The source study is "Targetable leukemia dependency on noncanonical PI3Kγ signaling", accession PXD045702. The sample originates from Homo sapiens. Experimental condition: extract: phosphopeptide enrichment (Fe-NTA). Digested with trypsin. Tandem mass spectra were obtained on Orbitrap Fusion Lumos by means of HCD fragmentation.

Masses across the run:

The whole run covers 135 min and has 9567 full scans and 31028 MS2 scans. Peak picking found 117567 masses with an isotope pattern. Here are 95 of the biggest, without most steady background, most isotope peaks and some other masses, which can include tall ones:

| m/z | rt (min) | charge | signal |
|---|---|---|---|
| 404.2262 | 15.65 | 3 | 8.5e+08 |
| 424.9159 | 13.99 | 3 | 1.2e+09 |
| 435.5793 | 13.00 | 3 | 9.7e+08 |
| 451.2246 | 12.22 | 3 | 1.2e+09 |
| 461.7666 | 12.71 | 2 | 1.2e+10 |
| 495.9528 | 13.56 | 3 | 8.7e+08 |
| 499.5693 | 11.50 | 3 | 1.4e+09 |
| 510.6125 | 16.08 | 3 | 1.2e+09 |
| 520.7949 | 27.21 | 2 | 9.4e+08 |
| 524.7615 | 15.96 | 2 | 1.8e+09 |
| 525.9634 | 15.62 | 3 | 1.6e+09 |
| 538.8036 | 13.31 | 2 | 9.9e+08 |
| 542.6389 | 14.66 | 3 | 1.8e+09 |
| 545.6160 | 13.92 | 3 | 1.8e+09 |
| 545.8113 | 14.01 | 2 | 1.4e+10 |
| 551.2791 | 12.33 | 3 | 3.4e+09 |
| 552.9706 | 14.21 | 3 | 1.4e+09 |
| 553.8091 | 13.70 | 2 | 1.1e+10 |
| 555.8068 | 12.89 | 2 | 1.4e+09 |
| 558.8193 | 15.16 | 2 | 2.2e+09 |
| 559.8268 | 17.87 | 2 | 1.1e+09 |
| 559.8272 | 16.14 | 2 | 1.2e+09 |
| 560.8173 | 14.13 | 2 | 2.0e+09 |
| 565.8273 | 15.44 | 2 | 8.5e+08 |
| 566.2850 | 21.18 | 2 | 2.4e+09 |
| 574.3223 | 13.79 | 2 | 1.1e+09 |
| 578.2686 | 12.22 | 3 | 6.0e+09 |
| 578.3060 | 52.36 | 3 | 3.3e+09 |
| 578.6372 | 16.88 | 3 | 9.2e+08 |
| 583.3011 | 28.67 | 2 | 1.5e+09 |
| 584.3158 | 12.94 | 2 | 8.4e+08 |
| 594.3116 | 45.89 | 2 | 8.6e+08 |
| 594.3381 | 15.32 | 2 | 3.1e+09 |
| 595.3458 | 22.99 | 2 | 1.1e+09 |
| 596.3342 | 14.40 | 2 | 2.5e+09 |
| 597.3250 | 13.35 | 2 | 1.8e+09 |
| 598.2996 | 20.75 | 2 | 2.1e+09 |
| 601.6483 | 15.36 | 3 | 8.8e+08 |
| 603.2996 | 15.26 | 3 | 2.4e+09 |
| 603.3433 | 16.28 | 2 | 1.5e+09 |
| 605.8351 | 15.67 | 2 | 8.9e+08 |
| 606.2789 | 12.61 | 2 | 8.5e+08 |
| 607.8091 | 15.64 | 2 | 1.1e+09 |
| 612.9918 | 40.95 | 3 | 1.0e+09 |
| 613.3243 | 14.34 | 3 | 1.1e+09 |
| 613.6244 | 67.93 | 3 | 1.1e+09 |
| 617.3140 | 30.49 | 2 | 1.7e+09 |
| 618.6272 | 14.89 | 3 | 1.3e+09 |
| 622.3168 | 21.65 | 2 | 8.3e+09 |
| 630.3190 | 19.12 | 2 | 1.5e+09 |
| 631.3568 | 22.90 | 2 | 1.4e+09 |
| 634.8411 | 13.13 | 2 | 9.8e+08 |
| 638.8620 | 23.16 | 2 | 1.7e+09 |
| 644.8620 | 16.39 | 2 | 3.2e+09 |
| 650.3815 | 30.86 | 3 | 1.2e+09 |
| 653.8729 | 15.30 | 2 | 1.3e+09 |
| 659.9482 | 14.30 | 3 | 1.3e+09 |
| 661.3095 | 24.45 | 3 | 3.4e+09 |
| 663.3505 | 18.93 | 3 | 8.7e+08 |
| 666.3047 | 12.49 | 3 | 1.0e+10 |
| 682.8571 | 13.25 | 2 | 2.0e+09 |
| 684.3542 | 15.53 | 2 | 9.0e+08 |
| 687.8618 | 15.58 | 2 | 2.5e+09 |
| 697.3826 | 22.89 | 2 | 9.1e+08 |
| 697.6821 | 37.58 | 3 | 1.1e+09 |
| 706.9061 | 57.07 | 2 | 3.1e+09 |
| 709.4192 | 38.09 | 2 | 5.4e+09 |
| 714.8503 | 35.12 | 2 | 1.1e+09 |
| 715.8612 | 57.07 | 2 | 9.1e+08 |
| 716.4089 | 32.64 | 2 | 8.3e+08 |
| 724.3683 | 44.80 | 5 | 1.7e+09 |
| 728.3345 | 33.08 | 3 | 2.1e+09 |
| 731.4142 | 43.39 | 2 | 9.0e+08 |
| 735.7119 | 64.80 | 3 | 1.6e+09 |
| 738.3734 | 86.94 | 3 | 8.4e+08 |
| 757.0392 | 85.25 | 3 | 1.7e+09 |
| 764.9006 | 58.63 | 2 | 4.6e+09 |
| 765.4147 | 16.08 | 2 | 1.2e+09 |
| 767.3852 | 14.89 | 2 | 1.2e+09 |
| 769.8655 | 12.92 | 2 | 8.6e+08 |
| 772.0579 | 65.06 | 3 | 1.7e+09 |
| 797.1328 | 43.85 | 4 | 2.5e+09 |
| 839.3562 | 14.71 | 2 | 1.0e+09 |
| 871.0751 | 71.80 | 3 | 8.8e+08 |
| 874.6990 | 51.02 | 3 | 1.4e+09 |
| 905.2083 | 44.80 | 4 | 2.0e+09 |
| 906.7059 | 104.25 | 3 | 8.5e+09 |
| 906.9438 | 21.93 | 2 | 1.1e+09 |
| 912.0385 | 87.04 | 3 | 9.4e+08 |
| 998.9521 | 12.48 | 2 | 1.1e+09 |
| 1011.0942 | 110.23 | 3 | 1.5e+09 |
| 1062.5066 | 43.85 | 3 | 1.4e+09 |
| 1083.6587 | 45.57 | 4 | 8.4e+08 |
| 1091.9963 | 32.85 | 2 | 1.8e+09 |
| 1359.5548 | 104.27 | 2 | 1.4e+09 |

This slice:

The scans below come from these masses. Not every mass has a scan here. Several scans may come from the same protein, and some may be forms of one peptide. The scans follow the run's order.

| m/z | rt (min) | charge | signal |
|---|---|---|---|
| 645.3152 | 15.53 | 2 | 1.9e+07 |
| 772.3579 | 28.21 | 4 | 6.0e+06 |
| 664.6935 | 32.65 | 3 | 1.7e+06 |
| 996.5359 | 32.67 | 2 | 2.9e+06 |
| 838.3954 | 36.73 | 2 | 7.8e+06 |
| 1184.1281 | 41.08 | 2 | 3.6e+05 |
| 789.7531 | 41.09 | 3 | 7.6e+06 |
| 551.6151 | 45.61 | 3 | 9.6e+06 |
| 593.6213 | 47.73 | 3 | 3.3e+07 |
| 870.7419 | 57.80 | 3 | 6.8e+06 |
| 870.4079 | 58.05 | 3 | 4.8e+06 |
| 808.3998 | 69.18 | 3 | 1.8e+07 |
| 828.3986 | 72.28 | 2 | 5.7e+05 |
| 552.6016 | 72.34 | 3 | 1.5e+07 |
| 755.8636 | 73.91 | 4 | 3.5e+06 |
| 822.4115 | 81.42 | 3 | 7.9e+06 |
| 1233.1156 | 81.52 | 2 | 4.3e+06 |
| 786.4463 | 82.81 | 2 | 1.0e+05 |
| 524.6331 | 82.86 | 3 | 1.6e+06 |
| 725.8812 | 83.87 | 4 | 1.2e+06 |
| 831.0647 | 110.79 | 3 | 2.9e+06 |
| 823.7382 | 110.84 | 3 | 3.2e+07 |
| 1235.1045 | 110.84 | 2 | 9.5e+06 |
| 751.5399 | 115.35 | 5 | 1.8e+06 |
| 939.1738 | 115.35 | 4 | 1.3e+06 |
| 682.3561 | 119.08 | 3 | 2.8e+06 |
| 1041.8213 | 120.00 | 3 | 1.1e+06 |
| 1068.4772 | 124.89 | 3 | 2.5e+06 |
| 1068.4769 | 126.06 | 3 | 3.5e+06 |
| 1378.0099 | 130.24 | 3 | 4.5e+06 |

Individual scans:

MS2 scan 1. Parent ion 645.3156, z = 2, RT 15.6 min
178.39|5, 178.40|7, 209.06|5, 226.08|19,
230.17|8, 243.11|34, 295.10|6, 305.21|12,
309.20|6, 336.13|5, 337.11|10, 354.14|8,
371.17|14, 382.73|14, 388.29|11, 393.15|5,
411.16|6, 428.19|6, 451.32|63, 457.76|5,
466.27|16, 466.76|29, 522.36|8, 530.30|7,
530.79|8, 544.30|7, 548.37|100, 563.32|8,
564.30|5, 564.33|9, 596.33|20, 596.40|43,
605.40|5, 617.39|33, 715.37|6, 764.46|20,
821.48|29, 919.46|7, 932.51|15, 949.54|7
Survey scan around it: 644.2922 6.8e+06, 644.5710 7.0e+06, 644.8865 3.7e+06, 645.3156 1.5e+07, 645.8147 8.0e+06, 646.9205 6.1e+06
Sequence: unassigned

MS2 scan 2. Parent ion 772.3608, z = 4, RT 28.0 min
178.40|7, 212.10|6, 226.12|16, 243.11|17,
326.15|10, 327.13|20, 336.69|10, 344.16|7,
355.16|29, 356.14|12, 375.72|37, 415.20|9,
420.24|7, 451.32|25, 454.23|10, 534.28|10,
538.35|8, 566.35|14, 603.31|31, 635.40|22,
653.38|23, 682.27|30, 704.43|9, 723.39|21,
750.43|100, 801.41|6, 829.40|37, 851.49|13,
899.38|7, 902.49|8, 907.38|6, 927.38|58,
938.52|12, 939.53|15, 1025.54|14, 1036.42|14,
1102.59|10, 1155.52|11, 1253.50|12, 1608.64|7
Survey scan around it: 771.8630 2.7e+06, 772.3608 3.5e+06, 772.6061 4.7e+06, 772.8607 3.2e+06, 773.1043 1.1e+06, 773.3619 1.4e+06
Sequence: [+304.2071]-DNS[+79.9663]PEPNDPEEPQEVSSTPSDK[+304.2071]
Probability: 0.90
From: Sp110 nuclear body protein (SP110, Q9HB58)
Fragment matches: 451.32 is y1, 566.35 is y2, 653.38 is y3, 750.43 is y4, 375.72 is y4^2+, 851.49 is y5, 938.52 is y6, 1025.54 is y7, 420.24 is b1, 534.28 is b2, 927.38 is b5, 1253.50 is b8, 1608.64 is b11, 603.31 is b3-H3PO4, 829.40 is b5-H3PO4, 1155.52 is b8-H3PO4, 899.38 is a5, 212.10 is int PN, 226.12 is int PQ, 327.13 is int PND, 355.16 is int EPQ, 356.14 is int PEE, 454.23 is int PQEV, 682.27 is int PNDPEE

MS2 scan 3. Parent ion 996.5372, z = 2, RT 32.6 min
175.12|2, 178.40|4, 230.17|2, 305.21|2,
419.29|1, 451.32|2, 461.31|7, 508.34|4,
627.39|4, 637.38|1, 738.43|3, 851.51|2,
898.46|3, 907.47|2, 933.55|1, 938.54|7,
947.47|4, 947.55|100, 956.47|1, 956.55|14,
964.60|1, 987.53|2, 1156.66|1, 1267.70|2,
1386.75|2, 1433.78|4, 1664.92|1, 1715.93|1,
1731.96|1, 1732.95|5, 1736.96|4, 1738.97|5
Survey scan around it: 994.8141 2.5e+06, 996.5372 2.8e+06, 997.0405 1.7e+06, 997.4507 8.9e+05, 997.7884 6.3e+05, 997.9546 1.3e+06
Sequence: [+304.2071]-RPS[+79.9663]SSEIITEGK[+304.2071]
Probability: 0.90
From: Sentrin-specific protease 7 (SENP7, Q9BQF6)
Fragment matches: 451.32 is y1, 508.34 is y2, 637.38 is y3, 738.43 is y4, 851.51 is y5, 964.60 is y6, 1267.70 is y9, 461.31 is b1, 1433.78 is y11-H3PO4, 627.39 is b3-H3PO4, 1156.66 is b8-H3PO4, 1386.75 is b10-H3PO4, 947.55 is precursor-H3PO4^2+, 987.53 is precursor-H2O^2+, 305.21 is whole tag

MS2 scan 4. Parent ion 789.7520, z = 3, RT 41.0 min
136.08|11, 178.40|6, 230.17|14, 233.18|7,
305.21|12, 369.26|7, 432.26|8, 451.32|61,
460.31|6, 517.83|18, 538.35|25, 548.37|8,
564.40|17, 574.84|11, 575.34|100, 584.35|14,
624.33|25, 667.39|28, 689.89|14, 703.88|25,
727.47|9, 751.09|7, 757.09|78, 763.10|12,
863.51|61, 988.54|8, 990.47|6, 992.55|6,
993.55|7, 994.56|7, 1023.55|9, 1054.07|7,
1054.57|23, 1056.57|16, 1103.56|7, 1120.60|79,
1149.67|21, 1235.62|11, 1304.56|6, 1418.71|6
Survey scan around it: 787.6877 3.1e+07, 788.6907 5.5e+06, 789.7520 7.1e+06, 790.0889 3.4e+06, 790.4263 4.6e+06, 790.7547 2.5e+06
Sequence: [+304.2071]-K[+304.2071]LS[+79.9663]DDPC[+57.0215]PVESK[+304.2071]
Probability: 0.99
From: Mediator of RNA polymerase II transcription subunit 14 (MED14, O60244)
Fragment matches: 451.32 is y1, 538.35 is y2, 667.39 is y3, 863.51 is y5, 432.26 is y5^2+, 1023.55 is y6, 1120.60 is y7, 1235.62 is y8, 369.26 is b1^2+, 624.33 is b5^2+, 460.31 is b3-H3PO4^2+, 517.83 is b4-H3PO4^2+, 1149.67 is b5-H3PO4, 575.34 is b5-H3PO4^2+, 703.88 is b7-H3PO4^2+, 757.09 is precursor-H3PO4^3+, 305.21 is whole tag

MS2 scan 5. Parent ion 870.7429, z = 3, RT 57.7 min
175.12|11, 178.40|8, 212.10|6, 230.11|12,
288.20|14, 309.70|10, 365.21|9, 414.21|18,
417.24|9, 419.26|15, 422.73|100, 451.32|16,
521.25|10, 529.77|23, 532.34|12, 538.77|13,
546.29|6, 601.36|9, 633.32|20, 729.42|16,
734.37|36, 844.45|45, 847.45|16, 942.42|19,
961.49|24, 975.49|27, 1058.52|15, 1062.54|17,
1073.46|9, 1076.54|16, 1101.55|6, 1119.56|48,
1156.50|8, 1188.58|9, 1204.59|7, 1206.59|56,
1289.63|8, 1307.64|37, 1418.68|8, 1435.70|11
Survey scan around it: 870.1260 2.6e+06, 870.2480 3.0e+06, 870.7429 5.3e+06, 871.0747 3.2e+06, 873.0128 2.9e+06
Sequence: [+304.2071]-NIS[+79.9663]QDMTQTSGTNLTSEELR with an M+1 precursor
Probability: 0.99
From: Ataxin-3 (ATXN3, P54252)
Fragment matches: 175.12 is y1, 288.20 is y2, 417.24 is y3, 546.29 is y4, 633.32 is y5, 734.37 is y6, 847.45 is y7, 961.49 is y8, 1062.54 is y9, 1119.56 is y10, 1206.59 is y11, 1307.64 is y12, 1435.70 is y13, 419.26 is b1, 532.34 is b2, 942.42 is b5, 1073.46 is b6, 1101.55 is y10-H2O, 1188.58 is y11-H2O, 1289.63 is y12-H2O, 1418.68 is y13-NH3, 601.36 is b3-H3PO4, 729.42 is b4-H3PO4, 844.45 is b5-H3PO4, 975.49 is b6-H3PO4, 1076.54 is b7-H3PO4, 1156.50 is b7-H2O, 1204.59 is b8-H3PO4, 212.10 is int TQ-H2O, 230.11 is int TQ

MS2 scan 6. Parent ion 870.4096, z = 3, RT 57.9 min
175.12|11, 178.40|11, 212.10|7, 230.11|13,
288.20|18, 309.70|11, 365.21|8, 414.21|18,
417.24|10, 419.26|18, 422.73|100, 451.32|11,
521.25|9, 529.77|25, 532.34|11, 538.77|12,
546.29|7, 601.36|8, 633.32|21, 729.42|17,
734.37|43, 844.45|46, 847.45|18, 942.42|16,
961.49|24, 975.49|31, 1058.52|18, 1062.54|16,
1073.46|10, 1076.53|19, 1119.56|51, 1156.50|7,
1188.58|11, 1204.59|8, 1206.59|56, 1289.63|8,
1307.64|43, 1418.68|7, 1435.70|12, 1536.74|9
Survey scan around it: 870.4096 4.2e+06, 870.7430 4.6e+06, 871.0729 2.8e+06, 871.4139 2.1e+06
Sequence: [+304.2071]-NIS[+79.9663]QDMTQTSGTNLTSEELR
Probability: 0.99
From: Ataxin-3 (ATXN3, P54252)
Fragment matches: 175.12 is y1, 288.20 is y2, 417.24 is y3, 546.29 is y4, 633.32 is y5, 734.37 is y6, 847.45 is y7, 961.49 is y8, 1062.54 is y9, 1119.56 is y10, 1206.59 is y11, 1307.64 is y12, 1435.70 is y13, 1536.74 is y14, 419.26 is b1, 532.34 is b2, 942.42 is b5, 1073.46 is b6, 1188.58 is y11-H2O, 1289.63 is y12-H2O, 1418.68 is y13-NH3, 601.36 is b3-H3PO4, 729.42 is b4-H3PO4, 844.45 is b5-H3PO4, 975.49 is b6-H3PO4, 1076.53 is b7-H3PO4, 1156.50 is b7-H2O, 1204.59 is b8-H3PO4, 212.10 is int TQ-H2O, 230.11 is int TQ

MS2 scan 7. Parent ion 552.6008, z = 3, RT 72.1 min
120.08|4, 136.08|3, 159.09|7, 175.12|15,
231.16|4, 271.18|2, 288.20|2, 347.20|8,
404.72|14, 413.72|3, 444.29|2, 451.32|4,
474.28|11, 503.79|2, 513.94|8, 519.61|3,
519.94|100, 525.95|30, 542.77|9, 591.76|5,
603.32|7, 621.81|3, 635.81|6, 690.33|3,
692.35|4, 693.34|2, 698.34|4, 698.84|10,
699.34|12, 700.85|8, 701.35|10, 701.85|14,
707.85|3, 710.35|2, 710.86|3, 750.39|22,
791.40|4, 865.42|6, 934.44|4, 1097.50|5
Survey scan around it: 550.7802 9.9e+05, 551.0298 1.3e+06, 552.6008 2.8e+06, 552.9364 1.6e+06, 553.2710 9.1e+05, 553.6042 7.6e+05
Sequence: [+304.2071]-RYS[+79.9663]DFEWLR
Probability: 0.99
From: Sorting nexin-3 (SNX3, O60493)
Fragment matches: 175.12 is y1, 288.20 is y2, 474.28 is y3, 603.32 is y4, 750.39 is y5, 865.42 is y6, 231.16 is b1^2+, 591.76 is b6^2+, 271.18 is y2-NH3, 934.44 is y7-H3PO4, 1097.50 is y8-H3PO4, 347.20 is b3-H3PO4^2+, 404.72 is b4-H3PO4^2+, 542.77 is b6-H3PO4^2+, 635.81 is b7-H3PO4^2+, 692.35 is b8-H3PO4^2+, 519.94 is precursor-H3PO4^3+, 120.08 is imm F, 136.08 is imm Y, 159.09 is imm W

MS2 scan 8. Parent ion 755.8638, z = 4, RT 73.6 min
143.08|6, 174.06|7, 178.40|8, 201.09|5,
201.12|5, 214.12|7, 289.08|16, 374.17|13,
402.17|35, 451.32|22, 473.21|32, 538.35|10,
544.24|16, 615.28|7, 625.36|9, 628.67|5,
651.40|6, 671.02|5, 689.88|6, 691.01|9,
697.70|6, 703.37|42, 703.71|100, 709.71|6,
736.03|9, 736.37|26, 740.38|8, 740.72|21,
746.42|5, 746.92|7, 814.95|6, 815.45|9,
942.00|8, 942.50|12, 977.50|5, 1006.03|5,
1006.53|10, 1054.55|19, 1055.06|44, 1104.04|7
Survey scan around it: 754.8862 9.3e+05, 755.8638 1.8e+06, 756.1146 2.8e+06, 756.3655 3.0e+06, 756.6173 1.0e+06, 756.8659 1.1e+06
Sequence: [+42.0106]-MDLAAAAEPGAGS[+79.9663]QHLEVRDEVAEK[+304.2071]
Probability: 0.99
From: DNA replication licensing factor MCM6 (MCM6, Q14566)
Fragment matches: 451.32 is y1, 651.40 is y3, 625.36 is y8^2+, 689.88 is y9^2+, 746.42 is y10^2+, 814.95 is y11^2+, 736.03 is y17^3+, 174.06 is b1, 289.08 is b2, 402.17 is b3, 473.21 is b4, 544.24 is b5, 615.28 is b6, 977.50 is y6-NH3, 942.00 is y14-H3PO4^2+, 1006.03 is y16-H3PO4^2+, 1054.55 is y17-H3PO4^2+, 374.17 is a3, 214.12 is int AAA, 746.92 is y10^2+ isotope, 815.45 is y11^2+ isotope, 942.50 is y14-H3PO4^2+ isotope, 1006.53 is y16-H3PO4^2+ isotope, 1055.06 is y17-H3PO4^2+ isotope

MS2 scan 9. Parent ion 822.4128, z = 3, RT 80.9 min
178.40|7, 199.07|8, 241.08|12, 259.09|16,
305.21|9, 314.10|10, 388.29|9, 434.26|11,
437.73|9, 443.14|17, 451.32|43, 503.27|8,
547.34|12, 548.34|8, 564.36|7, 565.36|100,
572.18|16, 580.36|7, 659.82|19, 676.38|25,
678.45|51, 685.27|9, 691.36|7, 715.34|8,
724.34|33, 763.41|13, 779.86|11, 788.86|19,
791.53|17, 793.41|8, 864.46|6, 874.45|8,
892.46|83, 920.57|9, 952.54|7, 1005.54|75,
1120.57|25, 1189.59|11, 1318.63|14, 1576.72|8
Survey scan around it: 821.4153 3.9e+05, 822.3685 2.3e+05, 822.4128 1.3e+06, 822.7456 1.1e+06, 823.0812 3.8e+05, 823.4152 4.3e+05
Sequence: [+304.2071]-EIESEIDS[+79.9663]EEELINK[+304.2071]
Probability: 0.99
From: DNA replication licensing factor MCM6 (MCM6, Q14566)
Fragment matches: 451.32 is y1, 565.36 is y2, 678.45 is y3, 791.53 is y4, 920.57 is y5, 434.26 is b1, 547.34 is b2, 676.38 is b3, 763.41 is b4, 892.46 is b5, 1005.54 is b6, 1120.57 is b7, 548.34 is y2-NH3, 874.45 is b5-H2O, 1189.59 is b8-H3PO4, 1318.63 is b9-H3PO4, 1576.72 is b11-H3PO4, 864.46 is a5, 241.08 is int EE-H2O, 259.09 is int EE, 305.21 is whole tag

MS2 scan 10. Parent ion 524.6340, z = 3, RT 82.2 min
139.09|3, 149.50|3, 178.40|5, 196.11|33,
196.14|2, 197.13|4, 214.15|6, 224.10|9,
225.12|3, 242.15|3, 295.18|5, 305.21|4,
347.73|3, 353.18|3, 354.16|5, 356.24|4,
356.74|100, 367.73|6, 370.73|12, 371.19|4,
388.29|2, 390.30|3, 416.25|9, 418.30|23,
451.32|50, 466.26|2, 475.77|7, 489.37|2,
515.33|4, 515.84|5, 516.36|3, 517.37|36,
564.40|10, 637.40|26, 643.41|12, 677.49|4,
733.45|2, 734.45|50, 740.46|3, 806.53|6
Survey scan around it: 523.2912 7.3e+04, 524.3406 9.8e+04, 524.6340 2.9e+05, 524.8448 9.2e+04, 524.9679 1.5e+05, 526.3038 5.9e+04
Sequence: [+304.2071]-LVGS[+79.9663]PPWK[+304.2071]
Probability: 0.99
From: RPA-interacting protein (RPAIN, Q86UA6)
Fragment matches: 451.32 is y1, 637.40 is y2, 734.45 is y3, 367.73 is y3^2+, 416.25 is y4^2+, 418.30 is b1, 517.37 is b2, 643.41 is b4-H3PO4, 740.46 is b5-H3PO4, 390.30 is a1, 489.37 is a2, 305.21 is whole tag

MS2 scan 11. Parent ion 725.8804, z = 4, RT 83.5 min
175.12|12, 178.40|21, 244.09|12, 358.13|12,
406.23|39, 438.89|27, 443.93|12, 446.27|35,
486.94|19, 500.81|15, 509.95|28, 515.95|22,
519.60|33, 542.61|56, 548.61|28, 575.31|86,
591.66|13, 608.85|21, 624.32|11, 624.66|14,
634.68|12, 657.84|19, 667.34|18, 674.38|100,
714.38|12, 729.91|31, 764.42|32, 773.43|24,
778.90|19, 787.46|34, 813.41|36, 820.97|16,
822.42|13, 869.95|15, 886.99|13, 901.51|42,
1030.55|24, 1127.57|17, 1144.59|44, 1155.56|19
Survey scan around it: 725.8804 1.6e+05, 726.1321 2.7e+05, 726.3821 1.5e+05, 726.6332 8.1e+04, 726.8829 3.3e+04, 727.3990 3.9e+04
Sequence: [+304.2071]-K[+304.2071]GS[+79.9663]HTDLESINENLVESALR
Probability: 0.95
From: Serine/threonine-protein kinase Nek3 (NEK3, P51956)
Fragment matches: 175.12 is y1, 446.27 is y4, 575.31 is y5, 674.38 is y6, 787.46 is y7, 901.51 is y8, 1030.55 is y9, 1144.59 is y10, 657.84 is b6^2+, 438.89 is b6^3+, 714.38 is b7^2+, 778.90 is b8^2+, 519.60 is b8^3+, 822.42 is b9^2+, 548.61 is b9^3+, 624.32 is b11^3+, 667.34 is b12^3+, 1127.57 is y10-NH3, 500.81 is b4-H3PO4^2+, 608.85 is b6-H3PO4^2+, 729.91 is b8-H3PO4^2+, 773.43 is b9-H3PO4^2+, 813.41 is b9-H2O^2+, 869.95 is b10-H2O^2+, 886.99 is b11-H3PO4^2+, 244.09 is int NE, 358.13 is int NEN, 624.66 is b11^3+ isotope

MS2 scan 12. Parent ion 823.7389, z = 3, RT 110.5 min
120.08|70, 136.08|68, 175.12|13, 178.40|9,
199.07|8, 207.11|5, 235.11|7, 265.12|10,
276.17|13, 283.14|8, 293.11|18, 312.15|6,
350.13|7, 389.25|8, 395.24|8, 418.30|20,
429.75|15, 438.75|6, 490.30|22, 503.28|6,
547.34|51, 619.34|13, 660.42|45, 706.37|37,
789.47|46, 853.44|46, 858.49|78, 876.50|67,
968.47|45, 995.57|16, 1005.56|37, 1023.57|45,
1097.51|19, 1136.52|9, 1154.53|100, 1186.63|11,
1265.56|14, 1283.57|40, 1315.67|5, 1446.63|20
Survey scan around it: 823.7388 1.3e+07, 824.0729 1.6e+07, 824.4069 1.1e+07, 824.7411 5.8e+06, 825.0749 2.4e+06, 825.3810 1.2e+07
Sequence: [+304.2071]-IEIESFYEGEDFSETLTR
Probability: 0.99
From: Endoplasmic reticulum chaperone BiP (HSPA5, P11021)
Fragment matches: 175.12 is y1, 276.17 is y2, 389.25 is y3, 490.30 is y4, 619.34 is y5, 706.37 is y6, 853.44 is y7, 968.47 is y8, 1097.51 is y9, 1154.53 is y10, 1283.57 is y11, 1446.63 is y12, 418.30 is b1, 547.34 is b2, 660.42 is b3, 789.47 is b4, 876.50 is b5, 1023.57 is b6, 1186.63 is b7, 1315.67 is b8, 1136.52 is y10-H2O, 1265.56 is y11-H2O, 858.49 is b5-H2O, 1005.56 is b6-H2O, 995.57 is a6, 207.11 is int SF-CO, 235.11 is int SF, 265.12 is int YE-CO, 293.11 is int YE, 350.13 is int YEG, 120.08 is imm F, 136.08 is imm Y

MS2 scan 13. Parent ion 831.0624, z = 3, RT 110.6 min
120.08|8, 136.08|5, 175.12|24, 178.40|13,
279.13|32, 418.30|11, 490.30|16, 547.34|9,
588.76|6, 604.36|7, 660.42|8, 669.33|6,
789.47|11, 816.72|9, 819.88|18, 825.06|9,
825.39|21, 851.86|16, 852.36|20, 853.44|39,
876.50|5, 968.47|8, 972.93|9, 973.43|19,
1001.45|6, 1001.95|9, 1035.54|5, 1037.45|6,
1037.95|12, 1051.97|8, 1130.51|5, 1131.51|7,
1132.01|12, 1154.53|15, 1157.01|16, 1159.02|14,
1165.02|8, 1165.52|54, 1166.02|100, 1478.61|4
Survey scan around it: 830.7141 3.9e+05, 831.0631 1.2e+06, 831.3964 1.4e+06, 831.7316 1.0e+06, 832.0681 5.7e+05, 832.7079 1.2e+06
Relative to scan 12, this peptide measures about 21.97 Da heavier. Recurring here: that scan's b2, b3, b4, b5, y1, y4, y7 and y8.
Sequence: [+304.2071]-IEIESFYEGEDFSETLTR with a sodium ion in place of a proton (+21.982 Da); the site is not settled
Probability: 0.90
From: Endoplasmic reticulum chaperone BiP (HSPA5, P11021)
Fragment matches: 175.12 is y1, 490.30 is y4, 853.44 is y7, 968.47 is y8, 588.76 is y10^2+, 851.86 is y14^2+, 972.93 is y16^2+, 1037.45 is y17^2+, 418.30 is b1, 547.34 is b2, 660.42 is b3, 789.47 is b4, 876.50 is b5, 825.06 is precursor-H2O^3+, 825.39 is precursor-NH3^3+, 120.08 is imm F, 136.08 is imm Y, 852.36 is y14^2+ isotope, 973.43 is y16^2+ isotope, 1037.95 is y17^2+ isotope

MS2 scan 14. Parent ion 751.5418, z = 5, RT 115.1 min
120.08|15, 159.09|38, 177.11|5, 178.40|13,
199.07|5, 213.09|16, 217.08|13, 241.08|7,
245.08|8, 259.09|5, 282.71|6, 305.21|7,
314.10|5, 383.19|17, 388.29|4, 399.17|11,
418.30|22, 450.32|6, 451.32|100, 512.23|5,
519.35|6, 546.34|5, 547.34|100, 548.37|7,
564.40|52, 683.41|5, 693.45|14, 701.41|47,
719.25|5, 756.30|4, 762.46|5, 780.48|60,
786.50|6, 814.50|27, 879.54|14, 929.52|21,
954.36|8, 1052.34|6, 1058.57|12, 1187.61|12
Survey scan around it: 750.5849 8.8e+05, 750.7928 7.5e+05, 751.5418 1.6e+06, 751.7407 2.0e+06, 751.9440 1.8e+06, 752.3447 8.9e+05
Sequence: [+304.2071]-LEPGLDEEDT[+79.9663]DFEEEDDNPDWVSELK[+304.2071]
Probability: 0.90
From: Serine/threonine-protein kinase Nek3 (NEK3, P51956)
Fragment matches: 451.32 is y1, 564.40 is y2, 282.71 is y2^2+, 693.45 is y3, 780.48 is y4, 879.54 is y5, 418.30 is b1, 547.34 is b2, 701.41 is b4, 814.50 is b5, 929.52 is b6, 1058.57 is b7, 1187.61 is b8, 762.46 is y4-H2O, 683.41 is b4-H2O, 519.35 is a2, 786.50 is a5, 199.07 is int SE-H2O, 213.09 is int PD, 217.08 is int SE, 241.08 is int EE-H2O, 245.08 is int DE, 259.09 is int EE, 383.19 is int PGLD, 399.17 is int PDW, 512.23 is int PGLDE, 120.08 is imm F, 159.09 is imm W, 305.21 is whole tag

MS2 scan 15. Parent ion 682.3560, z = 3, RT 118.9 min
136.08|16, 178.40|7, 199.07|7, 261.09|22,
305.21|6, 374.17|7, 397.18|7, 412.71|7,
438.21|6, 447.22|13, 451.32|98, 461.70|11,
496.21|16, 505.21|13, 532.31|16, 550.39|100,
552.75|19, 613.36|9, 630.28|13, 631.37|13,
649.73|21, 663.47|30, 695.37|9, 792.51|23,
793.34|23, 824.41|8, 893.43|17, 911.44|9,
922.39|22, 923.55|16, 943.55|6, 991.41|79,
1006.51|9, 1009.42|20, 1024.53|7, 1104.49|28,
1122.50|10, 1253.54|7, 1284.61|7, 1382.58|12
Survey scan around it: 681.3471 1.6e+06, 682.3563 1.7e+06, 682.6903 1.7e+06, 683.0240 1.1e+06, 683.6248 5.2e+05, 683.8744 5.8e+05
Sequence: [+304.2071]-S[+79.9663]SAYESLMEIVK[+304.2071]
Probability: 0.60
Runners-up: [+304.2071]-SS[+79.9663]AYESLMEIVK[+304.2071] (prob. 0.35)
From: Importin subunit beta-1 (KPNB1, Q14974)
Fragment matches (best match): 451.32 is y1, 550.39 is y2, 663.47 is y3, 792.51 is y4, 923.55 is y5, 630.28 is b3, 793.34 is b4, 922.39 is b5, 1009.42 is b6, 1122.50 is b7, 1253.54 is b8, 1382.58 is b9, 532.31 is b3-H3PO4, 695.37 is b4-H3PO4, 824.41 is b5-H3PO4, 911.44 is b6-H3PO4, 991.41 is b6-H2O, 1024.53 is b7-H3PO4, 1104.49 is b7-H2O, 1284.61 is b9-H3PO4, 261.09 is int ME, 374.17 is int LME, 136.08 is imm Y, 305.21 is whole tag

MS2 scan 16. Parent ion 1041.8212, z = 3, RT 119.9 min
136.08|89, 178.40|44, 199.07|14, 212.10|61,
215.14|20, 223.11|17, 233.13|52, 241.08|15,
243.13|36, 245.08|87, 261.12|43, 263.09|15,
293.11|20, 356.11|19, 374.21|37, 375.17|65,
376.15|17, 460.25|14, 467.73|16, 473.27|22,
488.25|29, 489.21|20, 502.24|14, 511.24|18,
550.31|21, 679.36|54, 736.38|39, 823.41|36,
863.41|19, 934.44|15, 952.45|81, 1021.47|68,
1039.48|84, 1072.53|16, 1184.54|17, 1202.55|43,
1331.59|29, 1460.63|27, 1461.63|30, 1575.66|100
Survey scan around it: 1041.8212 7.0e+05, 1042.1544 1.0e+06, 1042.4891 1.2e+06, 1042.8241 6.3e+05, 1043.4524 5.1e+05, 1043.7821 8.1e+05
Sequence: [+304.2071]-GSTEGSESYEEDPYLVVNPNYLLED
Probability: 0.99
From: DNA replication licensing factor MCM6 (MCM6, Q14566)
Fragment matches: 263.09 is y2, 863.41 is y7, 550.31 is b3, 679.36 is b4, 736.38 is b5, 823.41 is b6, 952.45 is b7, 1039.48 is b8, 1202.55 is b9, 1331.59 is b10, 1460.63 is b11, 1575.66 is b12, 245.08 is y2-H2O, 934.44 is b7-H2O, 1021.47 is b8-H2O, 1184.54 is b9-H2O, 212.10 is int NP, 215.14 is int LE-CO, 233.13 is int PY-CO, 243.13 is int LE, 261.12 is int PY, 293.11 is int YE, 374.21 is int PYL, 375.17 is int PNY, 376.15 is int DPY, 473.27 is int PYLV, 488.25 is int PNYL, 489.21 is int NPNY, 136.08 is imm Y, 1461.63 is b11 isotope

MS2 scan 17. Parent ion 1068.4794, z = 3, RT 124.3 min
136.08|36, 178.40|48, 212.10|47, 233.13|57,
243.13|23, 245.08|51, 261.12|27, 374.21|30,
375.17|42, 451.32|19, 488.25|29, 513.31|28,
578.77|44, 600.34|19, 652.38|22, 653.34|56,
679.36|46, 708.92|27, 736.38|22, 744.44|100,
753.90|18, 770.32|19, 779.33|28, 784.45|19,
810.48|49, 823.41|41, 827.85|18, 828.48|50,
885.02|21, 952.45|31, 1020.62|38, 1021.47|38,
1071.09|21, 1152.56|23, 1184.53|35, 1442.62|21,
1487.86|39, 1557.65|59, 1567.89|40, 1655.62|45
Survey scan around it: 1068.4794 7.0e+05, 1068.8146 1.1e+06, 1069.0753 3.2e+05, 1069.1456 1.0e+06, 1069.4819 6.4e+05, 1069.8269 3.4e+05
Relative to scan 16, this peptide measures about 79.97 Da heavier. Recurring here: that scan's b4, b5, b6 and b7. Shifted by that mass: scan 16's b12 to 1655.62.
Sequence: [+304.2071]-GSTEGSES[+79.9663]YEEDPYLVVNPNYLLED
Probability: 0.90
From: DNA replication licensing factor MCM6 (MCM6, Q14566)
Fragment matches: 679.36 is b4, 736.38 is b5, 823.41 is b6, 952.45 is b7, 1655.62 is b12, 245.08 is y2-H2O, 1021.47 is b8-H3PO4, 1184.53 is b9-H3PO4, 1442.62 is b11-H3PO4, 1557.65 is b12-H3PO4, 374.21 is int PYL, 375.17 is int PNY, 488.25 is int PNYL, 136.08 is imm Y

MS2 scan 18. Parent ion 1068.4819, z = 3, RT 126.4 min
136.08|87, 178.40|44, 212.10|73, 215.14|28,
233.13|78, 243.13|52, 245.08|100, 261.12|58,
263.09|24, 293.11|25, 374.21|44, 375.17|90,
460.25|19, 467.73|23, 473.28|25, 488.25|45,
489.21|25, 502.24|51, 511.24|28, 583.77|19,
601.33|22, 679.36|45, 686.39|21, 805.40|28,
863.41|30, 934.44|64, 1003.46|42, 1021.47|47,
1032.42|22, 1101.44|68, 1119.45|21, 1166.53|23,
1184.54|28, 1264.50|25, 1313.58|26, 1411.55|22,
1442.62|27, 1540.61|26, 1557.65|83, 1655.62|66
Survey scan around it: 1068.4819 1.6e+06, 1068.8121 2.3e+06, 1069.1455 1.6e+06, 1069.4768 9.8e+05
Against scan 16, this peptide measures about 79.98 Da heavier. Shared peaks include scan 16's b4, y2 and y7. Shifted by that mass: scan 16's b7 to 1032.42, b8 to 1119.45, b10 to 1411.55, b11 to 1540.61, b12 to 1655.62.
Sequence: [+304.2071]-GSTEGS[+79.9663]ESYEEDPYLVVNPNYLLED
Probability: 0.90
From: DNA replication licensing factor MCM6 (MCM6, Q14566)
Fragment matches: 263.09 is y2, 863.41 is y7, 679.36 is b4, 1032.42 is b7, 1119.45 is b8, 1411.55 is b10, 1540.61 is b11, 1655.62 is b12, 245.08 is y2-H2O, 805.40 is b6-H3PO4, 934.44 is b7-H3PO4, 1021.47 is b8-H3PO4, 1101.44 is b8-H2O, 1184.54 is b9-H3PO4, 1264.50 is b9-H2O, 1313.58 is b10-H3PO4, 1442.62 is b11-H3PO4, 1557.65 is b12-H3PO4, 212.10 is int NP, 215.14 is int LE-CO, 233.13 is int PY-CO, 243.13 is int LE, 261.12 is int PY, 293.11 is int YE, 374.21 is int PYL, 375.17 is int PNY, 473.28 is int PYLV, 488.25 is int PNYL, 489.21 is int NPNY, 601.33 is int PNYLL, 686.39 is int PYLVVN, 136.08 is imm Y

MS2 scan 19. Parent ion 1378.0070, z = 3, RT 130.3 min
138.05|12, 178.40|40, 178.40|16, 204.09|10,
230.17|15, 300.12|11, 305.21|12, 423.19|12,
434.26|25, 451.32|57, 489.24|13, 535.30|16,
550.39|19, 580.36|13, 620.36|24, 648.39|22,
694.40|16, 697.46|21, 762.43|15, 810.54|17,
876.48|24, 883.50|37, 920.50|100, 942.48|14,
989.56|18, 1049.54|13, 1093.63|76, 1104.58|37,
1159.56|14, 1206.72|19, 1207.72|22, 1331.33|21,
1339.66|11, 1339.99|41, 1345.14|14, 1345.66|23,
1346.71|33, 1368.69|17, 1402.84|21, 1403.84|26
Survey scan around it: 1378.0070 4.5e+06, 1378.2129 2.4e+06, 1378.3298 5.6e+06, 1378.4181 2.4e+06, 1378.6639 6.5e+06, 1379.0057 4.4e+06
Sequence: [+304.2071]-VSEPGTSSQQSDEILSESPS[+79.9663]PSDPVLPLPALIQEGR with an M+1 precursor
Probability: 0.15
Runners-up: [+304.2071]-VSEPGTSSQQSDEILSES[+79.9663]PSPSDPVLPLPALIQEGR with an M+1 precursor (prob. 0.15); [+304.2071]-VSEPGTSSQQ[+0.9840]SDEILS[+79.9663]ESPSPSDPVLPLPALIQEGR (prob. 0.05); [+304.2071]-VSEPGTSSQ[+0.9840]QSDEILS[+79.9663]ESPSPSDPVLPLPALIQEGR (prob. 0.05)
From: Sp110 nuclear body protein (SP110, Q9HB58), if the peptide is right
Fragment matches (best match): 489.24 is y4, 883.50 is y8, 1093.63 is y10, 1206.72 is y11, 1402.84 is y13, 620.36 is b3, 1049.54 is b8, 300.12 is int PSD, 305.21 is whole tag, 1207.72 is y11 isotope, 1403.84 is y13 isotope

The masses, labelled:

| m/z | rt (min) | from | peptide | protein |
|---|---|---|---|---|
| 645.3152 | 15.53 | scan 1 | unlabelled | - |
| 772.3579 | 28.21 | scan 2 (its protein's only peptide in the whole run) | [+304.2071]-DNS[+79.9663]PEPNDPEEPQEVSSTPSDK[+304.2071] | SP110 (rests on one peptide) |
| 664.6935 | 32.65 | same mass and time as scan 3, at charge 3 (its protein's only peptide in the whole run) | [+304.2071]-RPS[+79.9663]SSEIITEGK[+304.2071] | SENP7 (rests on one peptide) |
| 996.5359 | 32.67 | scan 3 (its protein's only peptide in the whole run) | [+304.2071]-RPS[+79.9663]SSEIITEGK[+304.2071] | SENP7 (rests on one peptide) |
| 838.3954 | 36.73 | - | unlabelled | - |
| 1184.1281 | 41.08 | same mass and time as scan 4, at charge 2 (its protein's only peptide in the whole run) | [+304.2071]-K[+304.2071]LS[+79.9663]DDPC[+57.0215]PVESK[+304.2071] | MED14 (rests on one peptide) |
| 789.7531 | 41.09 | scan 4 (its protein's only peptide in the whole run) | [+304.2071]-K[+304.2071]LS[+79.9663]DDPC[+57.0215]PVESK[+304.2071] | MED14 (rests on one peptide) |
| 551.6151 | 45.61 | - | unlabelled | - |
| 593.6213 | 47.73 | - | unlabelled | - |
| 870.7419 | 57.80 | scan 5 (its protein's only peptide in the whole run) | [+304.2071]-NIS[+79.9663]QDMTQTSGTNLTSEELR with an M+1 precursor | ATXN3 (rests on one peptide) |
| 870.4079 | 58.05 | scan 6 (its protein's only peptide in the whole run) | [+304.2071]-NIS[+79.9663]QDMTQTSGTNLTSEELR | ATXN3 (rests on one peptide) |
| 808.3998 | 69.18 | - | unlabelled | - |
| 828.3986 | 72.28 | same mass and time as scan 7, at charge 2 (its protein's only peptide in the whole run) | [+304.2071]-RYS[+79.9663]DFEWLR | SNX3 (rests on one peptide) |
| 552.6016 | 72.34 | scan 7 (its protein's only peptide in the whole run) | [+304.2071]-RYS[+79.9663]DFEWLR | SNX3 (rests on one peptide) |
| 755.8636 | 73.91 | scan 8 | [+42.0106]-MDLAAAAEPGAGS[+79.9663]QHLEVRDEVAEK[+304.2071] | MCM6 |
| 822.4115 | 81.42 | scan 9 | [+304.2071]-EIESEIDS[+79.9663]EEELINK[+304.2071] | MCM6 |
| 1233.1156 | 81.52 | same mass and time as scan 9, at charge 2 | [+304.2071]-EIESEIDS[+79.9663]EEELINK[+304.2071] | MCM6 |
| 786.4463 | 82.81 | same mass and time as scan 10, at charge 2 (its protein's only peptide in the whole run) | [+304.2071]-LVGS[+79.9663]PPWK[+304.2071] | RPAIN (rests on one peptide) |
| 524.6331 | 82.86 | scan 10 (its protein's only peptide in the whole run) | [+304.2071]-LVGS[+79.9663]PPWK[+304.2071] | RPAIN (rests on one peptide) |
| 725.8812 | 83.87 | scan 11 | [+304.2071]-K[+304.2071]GS[+79.9663]HTDLESINENLVESALR | NEK3 |
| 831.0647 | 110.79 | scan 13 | [+304.2071]-IEIESFYEGEDFSETLTR plus a sodium ion in place of a proton (+21.982 Da), site not determined | HSPA5 |
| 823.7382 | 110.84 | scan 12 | [+304.2071]-IEIESFYEGEDFSETLTR | HSPA5 |
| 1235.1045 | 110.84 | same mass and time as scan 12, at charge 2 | [+304.2071]-IEIESFYEGEDFSETLTR | HSPA5 |
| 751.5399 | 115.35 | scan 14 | [+304.2071]-LEPGLDEEDT[+79.9663]DFEEEDDNPDWVSELK[+304.2071] | NEK3 |
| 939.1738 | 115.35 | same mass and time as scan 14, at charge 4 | [+304.2071]-LEPGLDEEDT[+79.9663]DFEEEDDNPDWVSELK[+304.2071] | NEK3 |
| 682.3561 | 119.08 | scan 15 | [+304.2071]-S[+79.9663]SAYESLMEIVK[+304.2071] (site uncertain) | KPNB1 |
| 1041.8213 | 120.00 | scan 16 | [+304.2071]-GSTEGSESYEEDPYLVVNPNYLLED | MCM6 |
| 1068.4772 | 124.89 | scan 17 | [+304.2071]-GSTEGSES[+79.9663]YEEDPYLVVNPNYLLED | MCM6 |
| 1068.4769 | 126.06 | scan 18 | [+304.2071]-GSTEGS[+79.9663]ESYEEDPYLVVNPNYLLED | MCM6 |
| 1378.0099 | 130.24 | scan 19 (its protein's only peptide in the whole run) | [+304.2071]-VSEPGTSSQQSDEILSESPS[+79.9663]PSDPVLPLPALIQEGR with an M+1 precursor (only a guess) | SP110, if the peptide is right (rests on one peptide) |

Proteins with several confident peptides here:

- Scans 8, 9, 16, 17 and 18: 3 peptides of DNA replication licensing factor MCM6 (MCM6, Q14566). These scans cover residues 1-25, 755-769 and 797-821 of its 821 residues.
- Scans 11 and 14: 2 peptides of Serine/threonine-protein kinase Nek3 (NEK3, P51956). These scans cover residues 317-336 and 470-495 of its 506 residues.